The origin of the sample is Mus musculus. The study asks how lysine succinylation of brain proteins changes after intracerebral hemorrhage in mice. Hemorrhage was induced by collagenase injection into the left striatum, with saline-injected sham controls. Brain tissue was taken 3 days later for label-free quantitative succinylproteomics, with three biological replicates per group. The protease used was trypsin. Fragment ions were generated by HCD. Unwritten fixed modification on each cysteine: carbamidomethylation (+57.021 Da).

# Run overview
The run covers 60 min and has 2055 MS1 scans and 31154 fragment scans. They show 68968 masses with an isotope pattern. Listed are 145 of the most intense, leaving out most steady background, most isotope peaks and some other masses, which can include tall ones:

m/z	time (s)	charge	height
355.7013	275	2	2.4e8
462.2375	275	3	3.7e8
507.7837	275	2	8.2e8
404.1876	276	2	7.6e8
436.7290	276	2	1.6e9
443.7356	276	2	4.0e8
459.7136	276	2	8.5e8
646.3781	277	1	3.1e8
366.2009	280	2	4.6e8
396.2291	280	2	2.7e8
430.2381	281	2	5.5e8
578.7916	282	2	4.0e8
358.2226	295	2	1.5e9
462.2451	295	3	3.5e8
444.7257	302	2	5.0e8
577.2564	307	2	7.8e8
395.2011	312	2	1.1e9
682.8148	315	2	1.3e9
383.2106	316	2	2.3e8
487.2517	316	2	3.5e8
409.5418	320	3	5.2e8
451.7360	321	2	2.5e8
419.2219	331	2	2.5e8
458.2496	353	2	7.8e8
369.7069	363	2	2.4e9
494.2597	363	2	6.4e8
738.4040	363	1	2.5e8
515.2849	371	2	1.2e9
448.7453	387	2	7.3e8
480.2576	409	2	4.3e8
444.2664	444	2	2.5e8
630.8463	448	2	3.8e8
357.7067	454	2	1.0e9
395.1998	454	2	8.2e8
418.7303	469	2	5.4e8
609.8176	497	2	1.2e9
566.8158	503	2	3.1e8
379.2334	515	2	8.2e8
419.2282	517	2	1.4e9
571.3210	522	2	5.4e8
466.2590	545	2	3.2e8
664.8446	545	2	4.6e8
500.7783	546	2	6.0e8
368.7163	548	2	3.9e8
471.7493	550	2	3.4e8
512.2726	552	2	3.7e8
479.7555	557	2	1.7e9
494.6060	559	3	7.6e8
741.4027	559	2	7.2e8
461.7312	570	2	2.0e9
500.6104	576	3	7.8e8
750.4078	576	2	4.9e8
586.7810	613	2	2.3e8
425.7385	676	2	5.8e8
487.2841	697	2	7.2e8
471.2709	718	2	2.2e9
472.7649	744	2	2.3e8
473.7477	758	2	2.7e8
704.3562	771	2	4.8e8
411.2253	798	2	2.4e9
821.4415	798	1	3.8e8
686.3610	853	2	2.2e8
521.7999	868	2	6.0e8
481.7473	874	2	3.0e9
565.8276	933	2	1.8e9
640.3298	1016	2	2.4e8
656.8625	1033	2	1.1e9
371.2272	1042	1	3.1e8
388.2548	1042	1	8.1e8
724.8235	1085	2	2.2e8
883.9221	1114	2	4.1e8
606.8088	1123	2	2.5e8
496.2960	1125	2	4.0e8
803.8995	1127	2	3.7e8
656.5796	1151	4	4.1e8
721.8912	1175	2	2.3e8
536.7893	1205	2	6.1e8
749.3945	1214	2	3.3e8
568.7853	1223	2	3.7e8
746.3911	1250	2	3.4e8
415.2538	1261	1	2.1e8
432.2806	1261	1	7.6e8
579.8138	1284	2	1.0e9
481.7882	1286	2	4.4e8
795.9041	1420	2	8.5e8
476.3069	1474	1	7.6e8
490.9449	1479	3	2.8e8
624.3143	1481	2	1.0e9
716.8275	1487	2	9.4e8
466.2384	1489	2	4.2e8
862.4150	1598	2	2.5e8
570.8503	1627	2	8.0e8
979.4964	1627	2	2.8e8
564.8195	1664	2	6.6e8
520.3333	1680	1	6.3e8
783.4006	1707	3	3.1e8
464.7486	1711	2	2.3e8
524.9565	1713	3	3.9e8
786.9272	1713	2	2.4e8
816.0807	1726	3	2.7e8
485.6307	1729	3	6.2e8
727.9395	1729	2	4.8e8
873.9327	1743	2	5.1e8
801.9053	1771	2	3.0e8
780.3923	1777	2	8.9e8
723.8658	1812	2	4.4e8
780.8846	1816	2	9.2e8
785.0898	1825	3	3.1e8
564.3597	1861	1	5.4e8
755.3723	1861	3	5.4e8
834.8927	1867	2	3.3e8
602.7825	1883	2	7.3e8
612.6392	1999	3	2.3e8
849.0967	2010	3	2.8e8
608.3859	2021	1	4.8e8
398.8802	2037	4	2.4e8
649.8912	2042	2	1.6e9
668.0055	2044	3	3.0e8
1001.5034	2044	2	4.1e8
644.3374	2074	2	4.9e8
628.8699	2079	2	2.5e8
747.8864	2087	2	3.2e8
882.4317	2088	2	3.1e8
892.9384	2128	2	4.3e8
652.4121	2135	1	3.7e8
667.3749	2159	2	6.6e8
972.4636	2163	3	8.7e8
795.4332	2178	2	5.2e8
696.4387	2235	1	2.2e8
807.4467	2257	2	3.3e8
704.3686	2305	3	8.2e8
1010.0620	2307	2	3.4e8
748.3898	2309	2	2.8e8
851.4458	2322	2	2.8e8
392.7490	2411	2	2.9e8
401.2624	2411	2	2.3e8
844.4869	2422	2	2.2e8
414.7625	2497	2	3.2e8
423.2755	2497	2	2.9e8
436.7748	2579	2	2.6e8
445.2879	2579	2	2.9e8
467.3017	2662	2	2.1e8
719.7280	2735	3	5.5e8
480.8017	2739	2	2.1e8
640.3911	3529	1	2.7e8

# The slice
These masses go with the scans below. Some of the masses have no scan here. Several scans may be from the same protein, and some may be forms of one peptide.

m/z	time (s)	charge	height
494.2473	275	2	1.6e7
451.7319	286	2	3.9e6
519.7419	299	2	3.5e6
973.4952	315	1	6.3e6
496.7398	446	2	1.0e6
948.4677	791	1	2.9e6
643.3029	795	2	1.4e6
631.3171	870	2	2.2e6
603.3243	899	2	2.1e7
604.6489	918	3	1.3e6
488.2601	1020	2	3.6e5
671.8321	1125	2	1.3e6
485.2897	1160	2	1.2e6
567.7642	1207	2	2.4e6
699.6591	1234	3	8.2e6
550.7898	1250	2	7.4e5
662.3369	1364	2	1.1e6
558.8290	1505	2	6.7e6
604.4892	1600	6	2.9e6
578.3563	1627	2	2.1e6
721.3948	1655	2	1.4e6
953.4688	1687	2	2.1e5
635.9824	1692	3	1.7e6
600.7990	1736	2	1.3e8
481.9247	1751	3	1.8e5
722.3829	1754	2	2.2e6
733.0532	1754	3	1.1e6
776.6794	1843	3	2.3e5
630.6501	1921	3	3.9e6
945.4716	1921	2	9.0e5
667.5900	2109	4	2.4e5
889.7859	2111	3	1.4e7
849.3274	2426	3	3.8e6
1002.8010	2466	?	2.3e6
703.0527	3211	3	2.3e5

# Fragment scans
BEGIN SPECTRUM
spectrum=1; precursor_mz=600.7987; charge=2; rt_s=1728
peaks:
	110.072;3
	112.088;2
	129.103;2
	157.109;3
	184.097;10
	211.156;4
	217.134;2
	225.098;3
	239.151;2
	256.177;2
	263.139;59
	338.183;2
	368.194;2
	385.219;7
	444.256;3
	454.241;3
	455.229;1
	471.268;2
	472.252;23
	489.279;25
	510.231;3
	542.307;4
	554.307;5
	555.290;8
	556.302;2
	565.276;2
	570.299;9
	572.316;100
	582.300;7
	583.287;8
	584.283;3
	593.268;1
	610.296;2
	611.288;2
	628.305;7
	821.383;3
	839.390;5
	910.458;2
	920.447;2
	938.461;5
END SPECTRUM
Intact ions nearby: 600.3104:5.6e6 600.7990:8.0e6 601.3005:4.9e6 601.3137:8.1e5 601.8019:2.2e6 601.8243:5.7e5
Best candidate: unidentified

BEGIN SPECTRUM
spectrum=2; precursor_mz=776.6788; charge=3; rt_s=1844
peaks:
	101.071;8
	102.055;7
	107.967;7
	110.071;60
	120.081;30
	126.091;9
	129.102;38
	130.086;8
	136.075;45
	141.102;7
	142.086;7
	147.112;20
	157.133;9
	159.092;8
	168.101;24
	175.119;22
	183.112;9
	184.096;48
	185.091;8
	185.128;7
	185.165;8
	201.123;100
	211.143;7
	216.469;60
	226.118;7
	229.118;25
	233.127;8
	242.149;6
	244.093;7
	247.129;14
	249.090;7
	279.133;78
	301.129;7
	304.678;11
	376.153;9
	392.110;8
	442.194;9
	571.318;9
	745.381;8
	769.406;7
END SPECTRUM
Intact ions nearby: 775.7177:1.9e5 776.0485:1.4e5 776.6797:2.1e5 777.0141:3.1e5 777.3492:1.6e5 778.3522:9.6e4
Best candidate: none found

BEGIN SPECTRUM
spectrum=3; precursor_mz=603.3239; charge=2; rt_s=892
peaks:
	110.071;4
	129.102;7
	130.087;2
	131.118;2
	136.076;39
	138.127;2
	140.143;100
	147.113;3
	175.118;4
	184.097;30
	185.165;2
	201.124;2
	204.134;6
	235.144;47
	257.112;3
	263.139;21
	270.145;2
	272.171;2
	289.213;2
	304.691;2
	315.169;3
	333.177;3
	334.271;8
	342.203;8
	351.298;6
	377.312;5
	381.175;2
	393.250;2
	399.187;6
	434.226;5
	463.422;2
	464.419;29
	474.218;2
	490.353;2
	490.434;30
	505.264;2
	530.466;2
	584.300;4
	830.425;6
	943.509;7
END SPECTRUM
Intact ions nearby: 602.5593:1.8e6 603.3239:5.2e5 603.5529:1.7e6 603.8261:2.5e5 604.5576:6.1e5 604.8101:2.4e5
Best candidate: YVLK(succ)PATEGK (confidence 0.99)
Peak assignments:
* 147.113 = y1
* 204.134 = y2
* 333.177 = y3
* 434.226 = y4
* 505.264 = y5
* 830.425 = y7
* 943.509 = y8
* 263.139 = b2
* 129.102 = y1-H2O
* 130.087 = y1-NH3
* 315.169 = y3-H2O
* 584.300 = y6-H2O
* 235.144 = a2
* 270.145 = int. PAT
* 399.187 = int. PATE
* 136.076 = immonium Y

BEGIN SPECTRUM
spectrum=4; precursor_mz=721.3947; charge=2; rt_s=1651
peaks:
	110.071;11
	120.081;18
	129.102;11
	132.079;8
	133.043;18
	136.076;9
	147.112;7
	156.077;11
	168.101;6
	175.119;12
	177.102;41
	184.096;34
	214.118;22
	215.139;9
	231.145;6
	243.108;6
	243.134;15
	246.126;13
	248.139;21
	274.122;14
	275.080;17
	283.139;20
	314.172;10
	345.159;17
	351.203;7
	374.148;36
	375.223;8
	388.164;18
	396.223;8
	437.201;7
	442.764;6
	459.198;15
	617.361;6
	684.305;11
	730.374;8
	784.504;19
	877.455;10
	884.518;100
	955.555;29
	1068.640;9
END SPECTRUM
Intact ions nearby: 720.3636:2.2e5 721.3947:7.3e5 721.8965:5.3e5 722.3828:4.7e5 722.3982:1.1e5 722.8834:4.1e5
Best candidate: VNCLAPGLIK(succ)TR (confidence 0.99)
Peak assignments:
* 175.119 = y1
* 617.361 = y4
* 884.518 = y7
* 442.764 = y7^2+
* 955.555 = y8
* 1068.640 = y9
* 214.118 = b2
* 374.148 = b3
* 345.159 = int. CLA
* 388.164 = int. NCL
* 459.198 = int. NCLA
* 133.043 = immonium C(cam)

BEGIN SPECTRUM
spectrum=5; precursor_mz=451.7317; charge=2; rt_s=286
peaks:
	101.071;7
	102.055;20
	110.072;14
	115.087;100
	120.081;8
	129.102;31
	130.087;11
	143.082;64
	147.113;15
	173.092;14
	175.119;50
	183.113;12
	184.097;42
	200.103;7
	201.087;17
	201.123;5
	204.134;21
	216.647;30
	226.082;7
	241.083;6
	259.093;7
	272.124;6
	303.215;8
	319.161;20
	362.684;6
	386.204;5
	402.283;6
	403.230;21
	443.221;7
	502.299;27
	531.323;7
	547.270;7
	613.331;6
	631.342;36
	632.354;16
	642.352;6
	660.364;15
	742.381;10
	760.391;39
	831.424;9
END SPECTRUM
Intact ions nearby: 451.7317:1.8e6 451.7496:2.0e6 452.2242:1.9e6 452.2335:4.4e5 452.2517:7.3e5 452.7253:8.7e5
Best candidate: AAEEVK(succ)R (confidence 0.99)
Peak assignments:
* 175.119 = y1
* 403.230 = y2
* 502.299 = y3
* 631.342 = y4
* 760.391 = y5
* 831.424 = y6
* 143.082 = b2
* 272.124 = b3
* 386.204 = y2-NH3
* 613.331 = y4-H2O
* 115.087 = a2
* 443.221 = p-NH3^2+
* 173.092 = int. AE-CO
* 201.087 = int. AE
* 241.083 = int. EE-H2O
* 259.093 = int. EE
* 102.055 = immonium E

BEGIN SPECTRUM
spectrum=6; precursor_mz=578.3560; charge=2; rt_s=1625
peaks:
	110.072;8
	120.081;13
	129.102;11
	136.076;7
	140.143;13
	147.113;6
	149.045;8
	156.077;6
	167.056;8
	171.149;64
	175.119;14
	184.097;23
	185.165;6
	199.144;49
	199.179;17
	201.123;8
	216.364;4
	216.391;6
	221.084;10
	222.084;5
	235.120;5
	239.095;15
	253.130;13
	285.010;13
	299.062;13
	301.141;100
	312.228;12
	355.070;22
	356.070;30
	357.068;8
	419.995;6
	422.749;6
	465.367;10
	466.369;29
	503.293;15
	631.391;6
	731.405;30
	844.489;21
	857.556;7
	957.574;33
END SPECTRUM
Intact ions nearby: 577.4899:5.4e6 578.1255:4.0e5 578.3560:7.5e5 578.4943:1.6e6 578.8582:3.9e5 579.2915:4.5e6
Best candidate: VVLIK(succ)NTLR (confidence 0.99)
Peak assignments:
* 175.119 = y1
* 503.293 = y4
* 731.405 = y5
* 844.489 = y6
* 422.749 = y6^2+
* 957.574 = y7
* 199.144 = b2
* 312.228 = b3
* 171.149 = a2

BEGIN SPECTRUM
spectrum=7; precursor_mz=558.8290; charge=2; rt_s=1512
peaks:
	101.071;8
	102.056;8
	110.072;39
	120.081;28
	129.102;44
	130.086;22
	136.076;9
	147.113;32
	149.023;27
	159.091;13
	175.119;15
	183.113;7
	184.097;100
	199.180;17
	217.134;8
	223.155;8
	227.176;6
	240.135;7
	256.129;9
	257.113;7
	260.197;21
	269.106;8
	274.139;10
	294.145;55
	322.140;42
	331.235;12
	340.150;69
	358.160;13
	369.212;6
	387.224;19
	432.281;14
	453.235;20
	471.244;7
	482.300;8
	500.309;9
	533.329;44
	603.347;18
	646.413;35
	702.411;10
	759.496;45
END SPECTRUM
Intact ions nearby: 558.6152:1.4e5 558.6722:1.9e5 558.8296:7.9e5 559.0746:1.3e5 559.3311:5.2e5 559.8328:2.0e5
Best candidate: EK(succ)LITTALK (confidence 0.99)
Peak assignments:
* 147.113 = y1
* 260.197 = y2
* 331.235 = y3
* 432.281 = y4
* 533.329 = y5
* 646.413 = y6
* 759.496 = y7
* 358.160 = b2
* 471.244 = b3
* 129.102 = y1-H2O
* 130.086 = y1-NH3
* 340.150 = b2-H2O
* 453.235 = b3-H2O
* 102.056 = a1
* 256.129 = int. TTA-H2O
* 274.139 = int. TTA
* 387.224 = int. ITTA

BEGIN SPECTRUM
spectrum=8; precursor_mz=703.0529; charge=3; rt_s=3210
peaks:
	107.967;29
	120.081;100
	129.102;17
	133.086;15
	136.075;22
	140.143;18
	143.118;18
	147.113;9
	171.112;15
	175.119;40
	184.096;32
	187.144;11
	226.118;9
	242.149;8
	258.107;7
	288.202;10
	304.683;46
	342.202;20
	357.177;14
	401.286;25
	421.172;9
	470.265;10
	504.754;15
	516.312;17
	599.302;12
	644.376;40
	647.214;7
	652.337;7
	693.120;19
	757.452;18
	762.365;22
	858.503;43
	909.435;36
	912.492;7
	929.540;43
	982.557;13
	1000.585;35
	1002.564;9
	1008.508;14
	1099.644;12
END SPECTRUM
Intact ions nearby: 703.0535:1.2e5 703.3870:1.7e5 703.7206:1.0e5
Best candidate: LK(succ)QEYFVVAATLQDIIR (confidence 0.99)
Peak assignments:
* 175.119 = y1
* 288.202 = y2
* 401.286 = y3
* 516.312 = y4
* 644.376 = y5
* 757.452 = y6
* 858.503 = y7
* 929.540 = y8
* 1000.585 = y9
* 1099.644 = y10
* 342.202 = b2
* 470.265 = b3
* 599.302 = b4
* 762.365 = b5
* 909.435 = b6
* 1008.508 = b7
* 504.754 = b7^2+
* 982.557 = y9-H2O
* 143.118 = int. VA-CO
* 171.112 = int. VA
* 242.149 = int. LQ
* 258.107 = int. QE
* 357.177 = int. K(succ)Q
* 421.172 = int. QEY
* 120.081 = immonium F
* 136.075 = immonium Y

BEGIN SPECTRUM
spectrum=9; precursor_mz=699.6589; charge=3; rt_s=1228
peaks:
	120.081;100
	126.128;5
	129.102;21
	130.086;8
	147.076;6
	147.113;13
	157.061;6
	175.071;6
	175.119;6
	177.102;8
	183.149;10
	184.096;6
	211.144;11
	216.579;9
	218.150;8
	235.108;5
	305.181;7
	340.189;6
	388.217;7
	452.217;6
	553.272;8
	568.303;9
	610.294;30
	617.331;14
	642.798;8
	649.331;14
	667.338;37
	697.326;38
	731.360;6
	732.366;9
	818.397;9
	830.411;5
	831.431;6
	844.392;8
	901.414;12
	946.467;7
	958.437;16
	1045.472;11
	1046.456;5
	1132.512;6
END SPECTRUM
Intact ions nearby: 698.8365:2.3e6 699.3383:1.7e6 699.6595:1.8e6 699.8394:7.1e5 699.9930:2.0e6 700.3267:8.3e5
Best candidate: no reliable match

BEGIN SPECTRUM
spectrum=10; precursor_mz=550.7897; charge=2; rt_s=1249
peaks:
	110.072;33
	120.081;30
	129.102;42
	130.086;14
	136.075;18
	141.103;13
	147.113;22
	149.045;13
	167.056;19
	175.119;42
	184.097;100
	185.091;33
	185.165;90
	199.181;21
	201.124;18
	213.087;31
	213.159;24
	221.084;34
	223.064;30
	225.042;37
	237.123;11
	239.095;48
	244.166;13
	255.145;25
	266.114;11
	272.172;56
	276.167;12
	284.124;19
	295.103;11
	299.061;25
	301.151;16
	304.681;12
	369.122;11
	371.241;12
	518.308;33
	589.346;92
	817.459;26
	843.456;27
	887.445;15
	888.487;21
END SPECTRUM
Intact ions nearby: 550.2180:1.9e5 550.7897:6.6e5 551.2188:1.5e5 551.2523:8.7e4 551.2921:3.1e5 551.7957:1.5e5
Best candidate: DPAK(succ)AFVPR (confidence 0.99)
Peak assignments:
* 175.119 = y1
* 272.172 = y2
* 371.241 = y3
* 518.308 = y4
* 589.346 = y5
* 817.459 = y6
* 888.487 = y7
* 213.087 = b2
* 284.124 = b3
* 255.145 = y2-NH3
* 266.114 = b3-H2O
* 185.091 = a2
* 120.081 = immonium F

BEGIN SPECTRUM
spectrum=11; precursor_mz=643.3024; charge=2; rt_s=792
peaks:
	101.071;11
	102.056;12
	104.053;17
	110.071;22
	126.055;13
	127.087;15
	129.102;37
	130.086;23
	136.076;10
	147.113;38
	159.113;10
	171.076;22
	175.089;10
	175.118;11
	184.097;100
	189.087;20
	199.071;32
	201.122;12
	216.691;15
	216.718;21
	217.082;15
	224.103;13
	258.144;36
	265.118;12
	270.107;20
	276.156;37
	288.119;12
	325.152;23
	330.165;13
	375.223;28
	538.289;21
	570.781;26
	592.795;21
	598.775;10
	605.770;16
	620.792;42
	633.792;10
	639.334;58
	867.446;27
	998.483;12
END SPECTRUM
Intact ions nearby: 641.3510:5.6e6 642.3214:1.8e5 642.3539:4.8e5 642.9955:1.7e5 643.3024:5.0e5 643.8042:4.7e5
Best candidate: ESAMK(succ)TYVEK (confidence 0.99)
Peak assignments:
* 147.113 = y1
* 276.156 = y2
* 375.223 = y3
* 538.289 = y4
* 639.334 = y5
* 867.446 = y6
* 998.483 = y7
* 217.082 = b2
* 288.119 = b3
* 129.102 = y1-H2O
* 130.086 = y1-NH3
* 258.144 = y2-H2O
* 199.071 = b2-H2O
* 270.107 = b3-H2O
* 102.056 = a1
* 189.087 = a2
* 265.118 = int. TY
* 330.165 = int. K(succ)T
* 104.053 = immonium M
* 136.076 = immonium Y

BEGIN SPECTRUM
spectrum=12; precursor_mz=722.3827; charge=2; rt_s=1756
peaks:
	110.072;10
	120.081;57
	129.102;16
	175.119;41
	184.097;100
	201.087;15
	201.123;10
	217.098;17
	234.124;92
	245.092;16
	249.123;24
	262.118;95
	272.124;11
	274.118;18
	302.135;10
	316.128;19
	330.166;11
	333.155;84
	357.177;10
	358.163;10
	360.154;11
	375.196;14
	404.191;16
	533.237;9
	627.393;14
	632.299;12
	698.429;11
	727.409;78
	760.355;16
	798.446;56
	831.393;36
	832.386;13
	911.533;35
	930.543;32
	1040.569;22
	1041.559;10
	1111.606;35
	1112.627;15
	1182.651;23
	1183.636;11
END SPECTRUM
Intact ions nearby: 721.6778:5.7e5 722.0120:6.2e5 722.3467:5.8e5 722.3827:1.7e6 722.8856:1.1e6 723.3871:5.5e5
Best candidate: NFAAELAPK(succ)NIR (confidence 0.99)
Peak assignments:
* 175.119 = y1
* 727.409 = y5
* 798.446 = y6
* 911.533 = y7
* 1040.569 = y8
* 1111.606 = y9
* 1182.651 = y10
* 262.118 = b2
* 333.155 = b3
* 404.191 = b4
* 533.237 = b5
* 245.092 = b2-NH3
* 316.128 = b3-NH3
* 234.124 = a2
* 201.087 = int. AE
* 272.124 = int. AAE
* 120.081 = immonium F

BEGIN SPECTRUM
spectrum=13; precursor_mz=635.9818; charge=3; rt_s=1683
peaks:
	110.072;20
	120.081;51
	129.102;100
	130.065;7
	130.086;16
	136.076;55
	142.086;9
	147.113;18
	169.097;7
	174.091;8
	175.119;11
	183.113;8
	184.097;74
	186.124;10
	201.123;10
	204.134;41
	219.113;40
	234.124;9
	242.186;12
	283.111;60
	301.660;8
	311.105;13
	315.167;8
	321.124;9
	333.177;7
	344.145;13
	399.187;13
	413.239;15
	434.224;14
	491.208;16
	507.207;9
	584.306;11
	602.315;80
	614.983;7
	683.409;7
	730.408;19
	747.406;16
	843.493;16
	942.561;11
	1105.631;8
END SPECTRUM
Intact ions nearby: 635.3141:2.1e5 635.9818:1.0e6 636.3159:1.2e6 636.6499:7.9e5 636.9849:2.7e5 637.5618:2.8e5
Against scan 3, this peptide measures about 700.29 Da heavier. Recurring here: that scan's y1, y2, y3 and y4.
Best candidate: M(ox)YFDK(succ)YVLKPATEGK (confidence 0.99)
Peak assignments:
* 147.113 = y1
* 204.134 = y2
* 333.177 = y3
* 434.224 = y4
* 602.315 = y6
* 301.660 = y6^2+
* 730.408 = y7
* 843.493 = y8
* 942.561 = y9
* 1105.631 = y10
* 311.105 = b2
* 129.102 = y1-H2O
* 130.086 = y1-NH3
* 186.124 = y2-H2O
* 315.167 = y3-H2O
* 584.306 = y6-H2O
* 283.111 = a2
* 169.097 = int. PA
* 242.186 = int. LK
* 344.145 = int. DK(succ)
* 399.187 = int. PATE
* 507.207 = int. DK(succ)Y
* 120.081 = immonium F
* 136.076 = immonium Y

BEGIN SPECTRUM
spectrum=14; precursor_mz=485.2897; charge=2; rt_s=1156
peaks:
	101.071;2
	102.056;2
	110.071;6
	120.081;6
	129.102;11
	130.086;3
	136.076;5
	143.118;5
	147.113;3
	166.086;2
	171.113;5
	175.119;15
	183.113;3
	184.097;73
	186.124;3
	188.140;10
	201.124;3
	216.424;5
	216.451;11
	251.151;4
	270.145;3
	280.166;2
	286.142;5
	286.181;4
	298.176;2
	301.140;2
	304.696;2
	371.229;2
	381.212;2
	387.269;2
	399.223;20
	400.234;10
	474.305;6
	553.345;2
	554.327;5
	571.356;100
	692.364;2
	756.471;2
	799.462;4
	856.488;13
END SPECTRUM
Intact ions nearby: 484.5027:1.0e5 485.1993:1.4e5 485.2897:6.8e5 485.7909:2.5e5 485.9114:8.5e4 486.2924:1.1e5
Best candidate: LGK(succ)PSLVR (confidence 0.99)
Peak assignments:
* 175.119 = y1
* 387.269 = y3
* 474.305 = y4
* 571.356 = y5
* 286.181 = y5^2+
* 799.462 = y6
* 400.234 = y6^2+
* 856.488 = y7
* 171.113 = b2
* 399.223 = b3
* 553.345 = y5-H2O
* 554.327 = y5-NH3
* 381.212 = b3-H2O
* 143.118 = a2
* 371.229 = a3
* 183.113 = int. SL-H2O
* 201.124 = int. SL
* 280.166 = int. PSL-H2O
* 286.142 = int. GK(succ)
* 298.176 = int. PSL

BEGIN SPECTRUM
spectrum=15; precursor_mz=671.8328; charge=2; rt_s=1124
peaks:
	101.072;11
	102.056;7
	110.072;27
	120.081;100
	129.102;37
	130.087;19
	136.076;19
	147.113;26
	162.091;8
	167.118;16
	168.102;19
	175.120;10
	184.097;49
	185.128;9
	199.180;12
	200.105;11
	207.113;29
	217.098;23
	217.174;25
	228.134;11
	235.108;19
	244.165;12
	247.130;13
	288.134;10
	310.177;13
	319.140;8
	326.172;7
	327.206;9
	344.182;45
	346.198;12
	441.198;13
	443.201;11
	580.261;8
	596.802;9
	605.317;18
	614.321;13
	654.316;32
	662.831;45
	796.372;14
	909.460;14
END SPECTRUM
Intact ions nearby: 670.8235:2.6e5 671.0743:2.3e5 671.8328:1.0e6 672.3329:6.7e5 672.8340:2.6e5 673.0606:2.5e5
Best candidate: FSAQLEK(succ)EYK (confidence 0.99)
Peak assignments:
* 147.113 = y1
* 310.177 = y2
* 796.372 = y5
* 909.460 = y6
* 235.108 = b2
* 129.102 = y1-H2O
* 130.087 = y1-NH3
* 217.098 = b2-H2O
* 288.134 = b3-H2O
* 207.113 = a2
* 662.831 = p-H2O^2+
* 200.105 = int. AQ
* 101.072 = immonium Q
* 102.056 = immonium E
* 120.081 = immonium F
* 136.076 = immonium Y

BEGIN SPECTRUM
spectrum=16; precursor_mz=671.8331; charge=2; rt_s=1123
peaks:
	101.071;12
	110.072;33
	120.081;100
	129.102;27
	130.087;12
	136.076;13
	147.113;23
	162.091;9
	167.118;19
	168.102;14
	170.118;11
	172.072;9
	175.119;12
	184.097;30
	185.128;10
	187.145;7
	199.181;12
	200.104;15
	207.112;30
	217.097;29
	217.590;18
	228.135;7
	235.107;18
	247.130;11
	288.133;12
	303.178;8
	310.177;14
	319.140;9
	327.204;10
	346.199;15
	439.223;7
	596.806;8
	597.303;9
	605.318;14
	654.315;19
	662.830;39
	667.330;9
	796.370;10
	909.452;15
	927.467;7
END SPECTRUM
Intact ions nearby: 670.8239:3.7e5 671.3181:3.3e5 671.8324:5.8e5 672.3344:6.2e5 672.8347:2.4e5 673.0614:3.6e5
The same precursor as scan 15 and at about the same time. Shared peaks include that scan's b2, y1, y2, y5 and y6.
Best candidate: FSAQLEK(succ)EYK (confidence 0.99)
Peak assignments:
* 147.113 = y1
* 310.177 = y2
* 439.223 = y3
* 667.330 = y4
* 796.370 = y5
* 909.452 = y6
* 235.107 = b2
* 129.102 = y1-H2O
* 130.087 = y1-NH3
* 217.097 = b2-H2O
* 288.133 = b3-H2O
* 207.112 = a2
* 662.830 = p-H2O^2+
* 200.104 = int. AQ
* 101.071 = immonium Q
* 120.081 = immonium F
* 136.076 = immonium Y

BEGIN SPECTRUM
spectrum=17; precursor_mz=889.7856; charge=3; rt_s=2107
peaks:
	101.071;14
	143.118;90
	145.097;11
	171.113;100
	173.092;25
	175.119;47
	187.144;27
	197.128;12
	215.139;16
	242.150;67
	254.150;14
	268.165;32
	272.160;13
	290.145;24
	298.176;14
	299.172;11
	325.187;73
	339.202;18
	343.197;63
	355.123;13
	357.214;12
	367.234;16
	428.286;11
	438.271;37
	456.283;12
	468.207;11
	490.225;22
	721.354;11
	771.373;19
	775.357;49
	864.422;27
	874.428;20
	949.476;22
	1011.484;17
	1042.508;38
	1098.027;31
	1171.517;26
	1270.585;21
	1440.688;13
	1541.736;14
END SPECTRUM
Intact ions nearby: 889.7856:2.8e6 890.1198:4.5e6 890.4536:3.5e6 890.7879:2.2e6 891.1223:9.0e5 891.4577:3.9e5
Best candidate: AVATLQGEGLSVTGIVCHVGK(succ)AEDR (confidence 0.99)
Peak assignments:
* 175.119 = y1
* 290.145 = y2
* 490.225 = y4
* 775.357 = y6
* 874.428 = y7
* 1011.484 = y8
* 1171.517 = y9
* 1270.585 = y10
* 1440.688 = y12
* 1541.736 = y13
* 771.373 = y13^2+
* 864.422 = y15^2+
* 949.476 = y17^2+
* 1042.508 = y19^2+
* 171.113 = b2
* 242.150 = b3
* 343.197 = b4
* 456.283 = b5
* 1098.027 = y20-NH3^2+
* 325.187 = b4-H2O
* 438.271 = b5-H2O
* 143.118 = a2
* 428.286 = a5
* 145.097 = int. AT-CO
* 173.092 = int. AT
* 187.144 = int. TL-CO
* 197.128 = int. TL-H2O
* 215.139 = int. TL
* 254.150 = int. VAT-H2O
* 272.160 = int. VAT
* 299.172 = int. LQG
* 357.214 = int. GLSV
* 101.071 = immonium Q

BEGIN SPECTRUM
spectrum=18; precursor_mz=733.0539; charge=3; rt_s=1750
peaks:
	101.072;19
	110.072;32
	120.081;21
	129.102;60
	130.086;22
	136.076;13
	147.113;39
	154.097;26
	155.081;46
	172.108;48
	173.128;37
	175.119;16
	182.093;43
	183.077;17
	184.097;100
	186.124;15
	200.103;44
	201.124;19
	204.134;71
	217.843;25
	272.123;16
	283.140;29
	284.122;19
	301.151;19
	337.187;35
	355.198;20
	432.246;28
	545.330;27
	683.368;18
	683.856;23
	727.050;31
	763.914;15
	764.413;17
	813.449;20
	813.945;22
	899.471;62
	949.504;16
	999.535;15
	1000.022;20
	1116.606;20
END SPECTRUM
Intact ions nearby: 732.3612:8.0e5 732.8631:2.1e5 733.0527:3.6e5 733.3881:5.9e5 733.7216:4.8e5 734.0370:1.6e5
Best candidate: QATVGDVNTDRPGLLDLK(succ)GK (confidence 0.90)
Peak assignments:
* 147.113 = y1
* 204.134 = y2
* 432.246 = y3
* 545.330 = y4
* 763.914 = y13^2+
* 813.449 = y14^2+
* 899.471 = y16^2+
* 999.535 = y18^2+
* 200.103 = b2
* 301.151 = b3
* 129.102 = y1-H2O
* 130.086 = y1-NH3
* 186.124 = y2-H2O
* 182.093 = b2-H2O
* 183.077 = b2-NH3
* 283.140 = b3-H2O
* 284.122 = b3-NH3
* 101.072 = a1
* 172.108 = a2
* 727.050 = p-H2O^3+
* 155.081 = int. PG
* 173.128 = int. TV-CO
* 201.124 = int. TV
* 272.123 = int. VGD
* 764.413 = y13^2+ isotope
* 813.945 = y14^2+ isotope

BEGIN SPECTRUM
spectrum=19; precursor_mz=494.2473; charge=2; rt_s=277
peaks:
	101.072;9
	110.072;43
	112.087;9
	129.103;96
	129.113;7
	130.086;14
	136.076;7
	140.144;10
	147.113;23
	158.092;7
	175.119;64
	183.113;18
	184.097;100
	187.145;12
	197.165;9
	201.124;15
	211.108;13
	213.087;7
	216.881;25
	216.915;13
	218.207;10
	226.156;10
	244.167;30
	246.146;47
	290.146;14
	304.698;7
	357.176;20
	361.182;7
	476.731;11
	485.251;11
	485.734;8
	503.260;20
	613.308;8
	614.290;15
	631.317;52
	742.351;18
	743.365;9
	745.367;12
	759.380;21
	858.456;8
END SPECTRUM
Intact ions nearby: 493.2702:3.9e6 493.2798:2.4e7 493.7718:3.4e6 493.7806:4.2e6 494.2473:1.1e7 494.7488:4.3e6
Best candidate: K(succ)QQNVDR (confidence 0.99)
Peak assignments:
* 175.119 = y1
* 290.146 = y2
* 503.260 = y4
* 631.317 = y5
* 759.380 = y6
* 357.176 = b2
* 158.092 = y1-NH3
* 485.251 = y4-H2O
* 613.308 = y5-H2O
* 614.290 = y5-NH3
* 742.351 = y6-NH3
* 201.124 = a1
* 485.734 = p-NH3^2+
* 101.072 = immonium Q
* 112.087 = immonium R-NH3
* 129.113 = immonium R

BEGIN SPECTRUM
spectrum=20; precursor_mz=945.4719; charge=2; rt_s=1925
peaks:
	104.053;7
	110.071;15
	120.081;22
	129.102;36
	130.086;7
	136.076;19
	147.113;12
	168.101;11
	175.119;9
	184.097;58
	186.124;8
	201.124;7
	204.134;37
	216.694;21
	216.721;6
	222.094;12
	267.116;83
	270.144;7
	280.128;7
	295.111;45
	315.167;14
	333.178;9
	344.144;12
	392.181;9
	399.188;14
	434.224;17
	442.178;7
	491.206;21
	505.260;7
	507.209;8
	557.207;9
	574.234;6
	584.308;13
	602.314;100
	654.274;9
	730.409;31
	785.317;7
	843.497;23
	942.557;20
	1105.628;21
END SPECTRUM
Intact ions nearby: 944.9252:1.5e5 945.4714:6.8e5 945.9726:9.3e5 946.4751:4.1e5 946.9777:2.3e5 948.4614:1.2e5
Compared with scan 13, this peptide measures about 15.99 Da lighter. Recurring here: scan 13's y2, y3, y4, y6, y7, y8, y9 and y10. Moved by the same mass: that scan's b2 to 295.111.
Best candidate: MYFDK(succ)YVLKPATEGK (confidence 0.99)
Peak assignments:
* 147.113 = y1
* 204.134 = y2
* 333.178 = y3
* 434.224 = y4
* 505.260 = y5
* 602.314 = y6
* 730.409 = y7
* 843.497 = y8
* 942.557 = y9
* 1105.628 = y10
* 295.111 = b2
* 442.178 = b3
* 557.207 = b4
* 785.317 = b5
* 129.102 = y1-H2O
* 130.086 = y1-NH3
* 186.124 = y2-H2O
* 315.167 = y3-H2O
* 584.308 = y6-H2O
* 267.116 = a2
* 270.144 = int. PAT
* 344.144 = int. DK(succ)
* 392.181 = int. K(succ)Y
* 399.188 = int. PATE
* 507.209 = int. DK(succ)Y
* 654.274 = int. YFDK(succ)
* 104.053 = immonium M
* 120.081 = immonium F
* 136.076 = immonium Y

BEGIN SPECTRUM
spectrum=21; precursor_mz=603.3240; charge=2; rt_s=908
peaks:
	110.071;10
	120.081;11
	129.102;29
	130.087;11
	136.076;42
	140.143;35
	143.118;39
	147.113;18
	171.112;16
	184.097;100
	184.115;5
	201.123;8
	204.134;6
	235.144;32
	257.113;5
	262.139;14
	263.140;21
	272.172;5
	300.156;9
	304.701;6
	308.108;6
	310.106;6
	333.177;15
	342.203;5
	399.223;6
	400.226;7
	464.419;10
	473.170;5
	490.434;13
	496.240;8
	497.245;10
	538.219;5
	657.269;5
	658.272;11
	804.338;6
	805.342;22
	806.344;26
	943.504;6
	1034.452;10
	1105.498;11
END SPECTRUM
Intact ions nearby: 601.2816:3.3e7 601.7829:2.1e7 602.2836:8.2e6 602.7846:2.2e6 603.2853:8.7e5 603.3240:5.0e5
The same precursor as scan 3 and at about the same time. The peaks in common include scan 3's b2, y1, y2, y3 and y8.
Best candidate: YVLK(succ)PATEGK (confidence 0.90)
Peak assignments:
* 147.113 = y1
* 204.134 = y2
* 333.177 = y3
* 943.504 = y8
* 263.140 = b2
* 129.102 = y1-H2O
* 130.087 = y1-NH3
* 235.144 = a2
* 136.076 = immonium Y

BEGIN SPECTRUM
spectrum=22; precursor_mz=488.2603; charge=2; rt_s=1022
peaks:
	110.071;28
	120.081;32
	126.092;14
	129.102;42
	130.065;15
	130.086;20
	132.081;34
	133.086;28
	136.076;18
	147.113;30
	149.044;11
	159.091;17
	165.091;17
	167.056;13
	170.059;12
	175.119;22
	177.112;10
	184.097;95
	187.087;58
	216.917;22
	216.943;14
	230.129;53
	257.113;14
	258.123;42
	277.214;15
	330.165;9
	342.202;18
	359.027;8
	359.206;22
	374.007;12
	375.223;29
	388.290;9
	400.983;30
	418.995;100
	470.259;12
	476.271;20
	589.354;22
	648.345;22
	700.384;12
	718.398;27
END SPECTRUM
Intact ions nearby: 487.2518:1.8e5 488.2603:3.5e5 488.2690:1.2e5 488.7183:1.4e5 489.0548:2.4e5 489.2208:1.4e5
Best candidate: AWEITK(succ)K (confidence 0.99)
Peak assignments:
* 147.113 = y1
* 375.223 = y2
* 476.271 = y3
* 589.354 = y4
* 718.398 = y5
* 258.123 = b2
* 129.102 = y1-H2O
* 130.086 = y1-NH3
* 700.384 = y5-H2O
* 230.129 = a2
* 159.091 = immonium W

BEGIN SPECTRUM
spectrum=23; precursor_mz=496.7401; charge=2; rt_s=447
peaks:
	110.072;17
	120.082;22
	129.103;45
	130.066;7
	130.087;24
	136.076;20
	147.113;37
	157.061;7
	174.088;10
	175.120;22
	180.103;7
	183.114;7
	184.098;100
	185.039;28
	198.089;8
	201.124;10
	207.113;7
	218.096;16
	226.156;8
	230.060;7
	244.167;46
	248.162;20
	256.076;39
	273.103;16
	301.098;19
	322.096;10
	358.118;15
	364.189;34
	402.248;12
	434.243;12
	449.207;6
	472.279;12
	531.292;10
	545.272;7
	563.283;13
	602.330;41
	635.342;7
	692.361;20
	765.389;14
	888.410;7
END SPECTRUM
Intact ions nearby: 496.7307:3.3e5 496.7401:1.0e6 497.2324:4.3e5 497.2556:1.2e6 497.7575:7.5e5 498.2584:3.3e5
Best candidate: NSK(succ)EWTK (confidence 0.99)
Peak assignments:
* 147.113 = y1
* 248.162 = y2
* 434.243 = y3
* 563.283 = y4
* 129.103 = y1-H2O
* 130.087 = y1-NH3
* 545.272 = y4-H2O
* 174.088 = a2

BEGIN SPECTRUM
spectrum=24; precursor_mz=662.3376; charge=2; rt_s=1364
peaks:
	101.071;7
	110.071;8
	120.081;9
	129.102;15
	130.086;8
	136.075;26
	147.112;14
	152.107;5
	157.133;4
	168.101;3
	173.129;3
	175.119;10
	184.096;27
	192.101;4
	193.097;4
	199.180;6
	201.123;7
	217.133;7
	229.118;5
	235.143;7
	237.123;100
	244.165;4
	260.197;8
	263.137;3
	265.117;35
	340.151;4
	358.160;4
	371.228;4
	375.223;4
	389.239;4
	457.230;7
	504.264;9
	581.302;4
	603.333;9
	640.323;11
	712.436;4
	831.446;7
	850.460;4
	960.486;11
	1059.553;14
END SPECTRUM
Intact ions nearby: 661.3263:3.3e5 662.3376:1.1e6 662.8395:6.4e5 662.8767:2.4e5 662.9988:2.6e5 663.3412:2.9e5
Best candidate: TYVEK(succ)VDELK (confidence 0.99)
Peak assignments:
* 147.112 = y1
* 260.197 = y2
* 389.239 = y3
* 504.264 = y4
* 603.333 = y5
* 831.446 = y6
* 960.486 = y7
* 1059.553 = y8
* 265.117 = b2
* 129.102 = y1-H2O
* 130.086 = y1-NH3
* 371.228 = y3-H2O
* 237.123 = a2
* 201.123 = int. VE-CO
* 229.118 = int. VE
* 235.143 = int. YV-CO
* 263.137 = int. YV
* 340.151 = int. EK(succ)-H2O
* 358.160 = int. EK(succ)
* 457.230 = int. VEK(succ)
* 136.075 = immonium Y

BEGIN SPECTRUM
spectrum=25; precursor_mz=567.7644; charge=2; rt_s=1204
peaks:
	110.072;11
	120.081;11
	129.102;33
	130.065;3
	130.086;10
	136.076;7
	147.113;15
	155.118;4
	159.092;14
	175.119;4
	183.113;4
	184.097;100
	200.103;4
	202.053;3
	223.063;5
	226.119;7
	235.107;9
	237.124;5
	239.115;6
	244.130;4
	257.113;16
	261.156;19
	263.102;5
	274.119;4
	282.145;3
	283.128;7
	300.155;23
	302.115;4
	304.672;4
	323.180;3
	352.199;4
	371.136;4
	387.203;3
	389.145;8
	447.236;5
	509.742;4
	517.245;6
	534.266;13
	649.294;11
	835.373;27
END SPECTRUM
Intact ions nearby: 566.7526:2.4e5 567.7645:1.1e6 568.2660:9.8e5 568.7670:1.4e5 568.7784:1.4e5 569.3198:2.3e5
Best candidate: AK(succ)WDSWNK (confidence 0.99)
Peak assignments:
* 147.113 = y1
* 261.156 = y2
* 447.236 = y3
* 534.266 = y4
* 649.294 = y5
* 835.373 = y6
* 300.155 = b2
* 129.102 = y1-H2O
* 130.086 = y1-NH3
* 244.130 = y2-NH3
* 517.245 = y4-NH3
* 282.145 = b2-H2O
* 283.128 = b2-NH3
* 371.136 = int. WDS-H2O
* 389.145 = int. WDS
* 159.092 = immonium W

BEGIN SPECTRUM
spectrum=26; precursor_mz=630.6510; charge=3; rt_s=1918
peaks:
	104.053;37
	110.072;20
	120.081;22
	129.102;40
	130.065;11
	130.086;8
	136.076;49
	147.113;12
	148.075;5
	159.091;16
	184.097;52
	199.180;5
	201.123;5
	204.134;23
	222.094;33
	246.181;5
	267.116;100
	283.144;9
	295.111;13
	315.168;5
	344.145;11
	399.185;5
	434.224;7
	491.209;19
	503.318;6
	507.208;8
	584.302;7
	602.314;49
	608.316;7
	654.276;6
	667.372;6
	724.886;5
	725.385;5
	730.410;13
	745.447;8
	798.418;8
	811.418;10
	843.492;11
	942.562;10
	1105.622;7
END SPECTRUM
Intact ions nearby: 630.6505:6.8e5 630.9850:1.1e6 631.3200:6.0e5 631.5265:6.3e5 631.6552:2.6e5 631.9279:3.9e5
The same neutral mass as scan 20, in a different charge state and at about the same time. Shared peaks include that scan's y1, y2, y4, y6, y7, y8, y9 and y10.
Best candidate: MYFDK(succ)YVLKPATEGK (confidence 0.99)
Peak assignments:
* 147.113 = y1
* 204.134 = y2
* 434.224 = y4
* 602.314 = y6
* 730.410 = y7
* 843.492 = y8
* 942.562 = y9
* 1105.622 = y10
* 667.372 = y11^2+
* 724.886 = y12^2+
* 798.418 = y13^2+
* 295.111 = b2
* 129.102 = y1-H2O
* 130.086 = y1-NH3
* 315.168 = y3-H2O
* 584.302 = y6-H2O
* 267.116 = a2
* 344.145 = int. DK(succ)
* 399.185 = int. PATE
* 491.209 = int. FDK(succ)
* 507.208 = int. DK(succ)Y
* 654.276 = int. YFDK(succ)
* 104.053 = immonium M
* 120.081 = immonium F
* 136.076 = immonium Y
* 725.385 = y12^2+ isotope

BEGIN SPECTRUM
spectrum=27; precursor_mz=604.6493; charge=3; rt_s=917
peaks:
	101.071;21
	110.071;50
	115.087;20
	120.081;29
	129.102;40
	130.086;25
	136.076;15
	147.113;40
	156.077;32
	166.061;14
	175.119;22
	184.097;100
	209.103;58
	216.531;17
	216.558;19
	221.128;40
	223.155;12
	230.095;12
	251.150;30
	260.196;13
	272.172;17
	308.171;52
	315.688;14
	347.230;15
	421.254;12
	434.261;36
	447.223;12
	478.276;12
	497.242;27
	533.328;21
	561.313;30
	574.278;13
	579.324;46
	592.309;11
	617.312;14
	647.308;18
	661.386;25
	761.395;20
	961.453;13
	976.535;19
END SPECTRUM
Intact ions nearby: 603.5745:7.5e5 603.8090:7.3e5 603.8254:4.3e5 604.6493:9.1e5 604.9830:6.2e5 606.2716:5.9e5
Best candidate: AHVIGTPCSK(succ)QVSSLK (confidence 0.99)
Peak assignments:
* 147.113 = y1
* 260.196 = y2
* 347.230 = y3
* 434.261 = y4
* 533.328 = y5
* 661.386 = y6
* 976.535 = y8
* 617.312 = y10^2+
* 209.103 = b2
* 308.171 = b3
* 421.254 = b4
* 478.276 = b5
* 579.324 = b6
* 129.102 = y1-H2O
* 130.086 = y1-NH3
* 561.313 = b6-H2O
* 101.071 = immonium Q
* 110.071 = immonium H

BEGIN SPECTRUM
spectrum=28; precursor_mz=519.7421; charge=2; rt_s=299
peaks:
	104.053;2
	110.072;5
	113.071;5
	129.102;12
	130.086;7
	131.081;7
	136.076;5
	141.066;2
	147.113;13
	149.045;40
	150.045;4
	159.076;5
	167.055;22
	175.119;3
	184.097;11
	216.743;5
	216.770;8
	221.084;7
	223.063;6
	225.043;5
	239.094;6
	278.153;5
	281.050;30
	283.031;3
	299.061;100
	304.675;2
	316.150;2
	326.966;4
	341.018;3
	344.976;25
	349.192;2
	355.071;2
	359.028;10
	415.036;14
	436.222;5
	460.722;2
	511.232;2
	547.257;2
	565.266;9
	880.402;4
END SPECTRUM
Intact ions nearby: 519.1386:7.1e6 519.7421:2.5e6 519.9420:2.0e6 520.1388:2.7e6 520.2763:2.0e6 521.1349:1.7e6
Best candidate: GTSK(succ)ESAMK (confidence 0.99)
Peak assignments:
* 147.113 = y1
* 278.153 = y2
* 349.192 = y3
* 436.222 = y4
* 565.266 = y5
* 880.402 = y7
* 159.076 = b2
* 129.102 = y1-H2O
* 130.086 = y1-NH3
* 547.257 = y5-H2O
* 141.066 = b2-H2O
* 131.081 = a2
* 511.232 = p-NH3^2+
* 104.053 = immonium M

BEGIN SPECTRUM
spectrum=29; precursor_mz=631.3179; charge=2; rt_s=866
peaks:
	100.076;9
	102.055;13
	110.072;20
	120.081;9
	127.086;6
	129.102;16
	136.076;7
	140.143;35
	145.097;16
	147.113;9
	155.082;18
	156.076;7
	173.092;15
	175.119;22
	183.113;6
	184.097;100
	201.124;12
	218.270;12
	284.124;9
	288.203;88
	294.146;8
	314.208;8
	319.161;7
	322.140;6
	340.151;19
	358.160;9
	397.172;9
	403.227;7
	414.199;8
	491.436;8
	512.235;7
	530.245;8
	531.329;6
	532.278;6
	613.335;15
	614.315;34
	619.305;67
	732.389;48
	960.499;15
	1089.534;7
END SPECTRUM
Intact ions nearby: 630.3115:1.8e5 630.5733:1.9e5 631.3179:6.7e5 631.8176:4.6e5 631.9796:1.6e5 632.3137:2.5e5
Best candidate: ATEK(succ)ISEDLR (confidence 0.99)
Peak assignments:
* 175.119 = y1
* 288.203 = y2
* 403.227 = y3
* 619.305 = y5
* 732.389 = y6
* 960.499 = y7
* 1089.534 = y8
* 173.092 = b2
* 530.245 = b4
* 155.082 = b2-H2O
* 284.124 = b3-H2O
* 512.235 = b4-H2O
* 145.097 = a2
* 183.113 = int. IS-H2O
* 201.124 = int. IS
* 340.151 = int. EK(succ)-H2O
* 358.160 = int. EK(succ)
* 102.055 = immonium E

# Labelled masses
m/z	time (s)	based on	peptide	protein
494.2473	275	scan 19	K(succ)QQNVDR	Dhrs4
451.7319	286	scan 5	AAEEVK(succ)R	Dbi
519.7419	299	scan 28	GTSK(succ)ESAMK	Dbi
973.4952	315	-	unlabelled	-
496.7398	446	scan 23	NSK(succ)EWTK	Pygb
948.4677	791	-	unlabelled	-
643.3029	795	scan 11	ESAMK(succ)TYVEK	Dbi
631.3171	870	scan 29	ATEK(succ)ISEDLR	Atad3a
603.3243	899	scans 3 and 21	YVLK(succ)PATEGK	Atad3a
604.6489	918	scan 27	AHVIGTPCSK(succ)QVSSLK	Omg
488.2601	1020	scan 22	AWEITK(succ)K	Pygb (or a close relative)
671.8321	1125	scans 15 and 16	FSAQLEK(succ)EYK	Pygb
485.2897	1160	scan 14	LGK(succ)PSLVR	Atad3a
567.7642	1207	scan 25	AK(succ)WDSWNK	Dbi
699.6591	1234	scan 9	unlabelled	-
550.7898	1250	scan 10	DPAK(succ)AFVPR	Pygb
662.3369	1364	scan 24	TYVEK(succ)VDELK	Dbi
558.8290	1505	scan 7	EK(succ)LITTALK	Dhrs4
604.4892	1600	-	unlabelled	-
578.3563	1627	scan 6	VVLIK(succ)NTLR	Omg
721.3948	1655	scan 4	VNCLAPGLIK(succ)TR	Dhrs4
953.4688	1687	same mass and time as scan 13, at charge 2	M(ox)YFDK(succ)YVLKPATEGK	Atad3a
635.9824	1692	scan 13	M(ox)YFDK(succ)YVLKPATEGK	Atad3a
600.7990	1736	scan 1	unlabelled	-
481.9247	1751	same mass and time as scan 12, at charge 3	NFAAELAPK(succ)NIR	Dhrs4
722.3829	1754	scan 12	NFAAELAPK(succ)NIR	Dhrs4
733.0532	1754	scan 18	QATVGDVNTDRPGLLDLK(succ)GK	Dbi
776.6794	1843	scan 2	unlabelled	-
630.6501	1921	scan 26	MYFDK(succ)YVLKPATEGK	Atad3a
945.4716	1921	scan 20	MYFDK(succ)YVLKPATEGK	Atad3a
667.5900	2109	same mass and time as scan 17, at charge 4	AVATLQGEGLSVTGIVCHVGK(succ)AEDR	Dhrs4
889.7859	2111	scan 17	AVATLQGEGLSVTGIVCHVGK(succ)AEDR	Dhrs4
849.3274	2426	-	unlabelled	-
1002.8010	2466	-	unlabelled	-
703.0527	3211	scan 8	LK(succ)QEYFVVAATLQDIIR	Pygb (or a close relative)

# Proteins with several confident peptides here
- Scans 3, 13, 14, 20, 21, 26 and 29: 4 peptides of ATPase family AAA domain-containing protein 3A (Atad3a, Q925I1). These scans cover residues 278-285, 420-429 and 486-500 of its 591 residues.
- Scans 4, 7, 12, 17 and 19: 5 peptides of Dehydrogenase/reductase SDR family member 4 (Dhrs4, Q99LB2). These scans cover residues 66-106 and 196-219 of its 279 residues.
- Scans 5, 11, 18, 24, 25 and 28: 6 peptides of Acyl-CoA-binding protein (Dbi, P31786). These scans cover residues 9-15, 34-61 and 64-82 of its 87 residues.
- Scans 6 and 27: 2 peptides of Oligodendrocyte-myelin glycoprotein (Omg, Q63912). These scans cover residues 138-146 and 247-262 of its 440 residues.
- Scans 8, 10, 15, 16, 22 and 23: 5 peptides of Glycogen phosphorylase, brain form (Pygb, Q8CI94). These scans cover residues 294-310, 365-371, 546-555, 594-602 and 794-800 of its 843 residues. 2 of the peptides could also come from a close relative.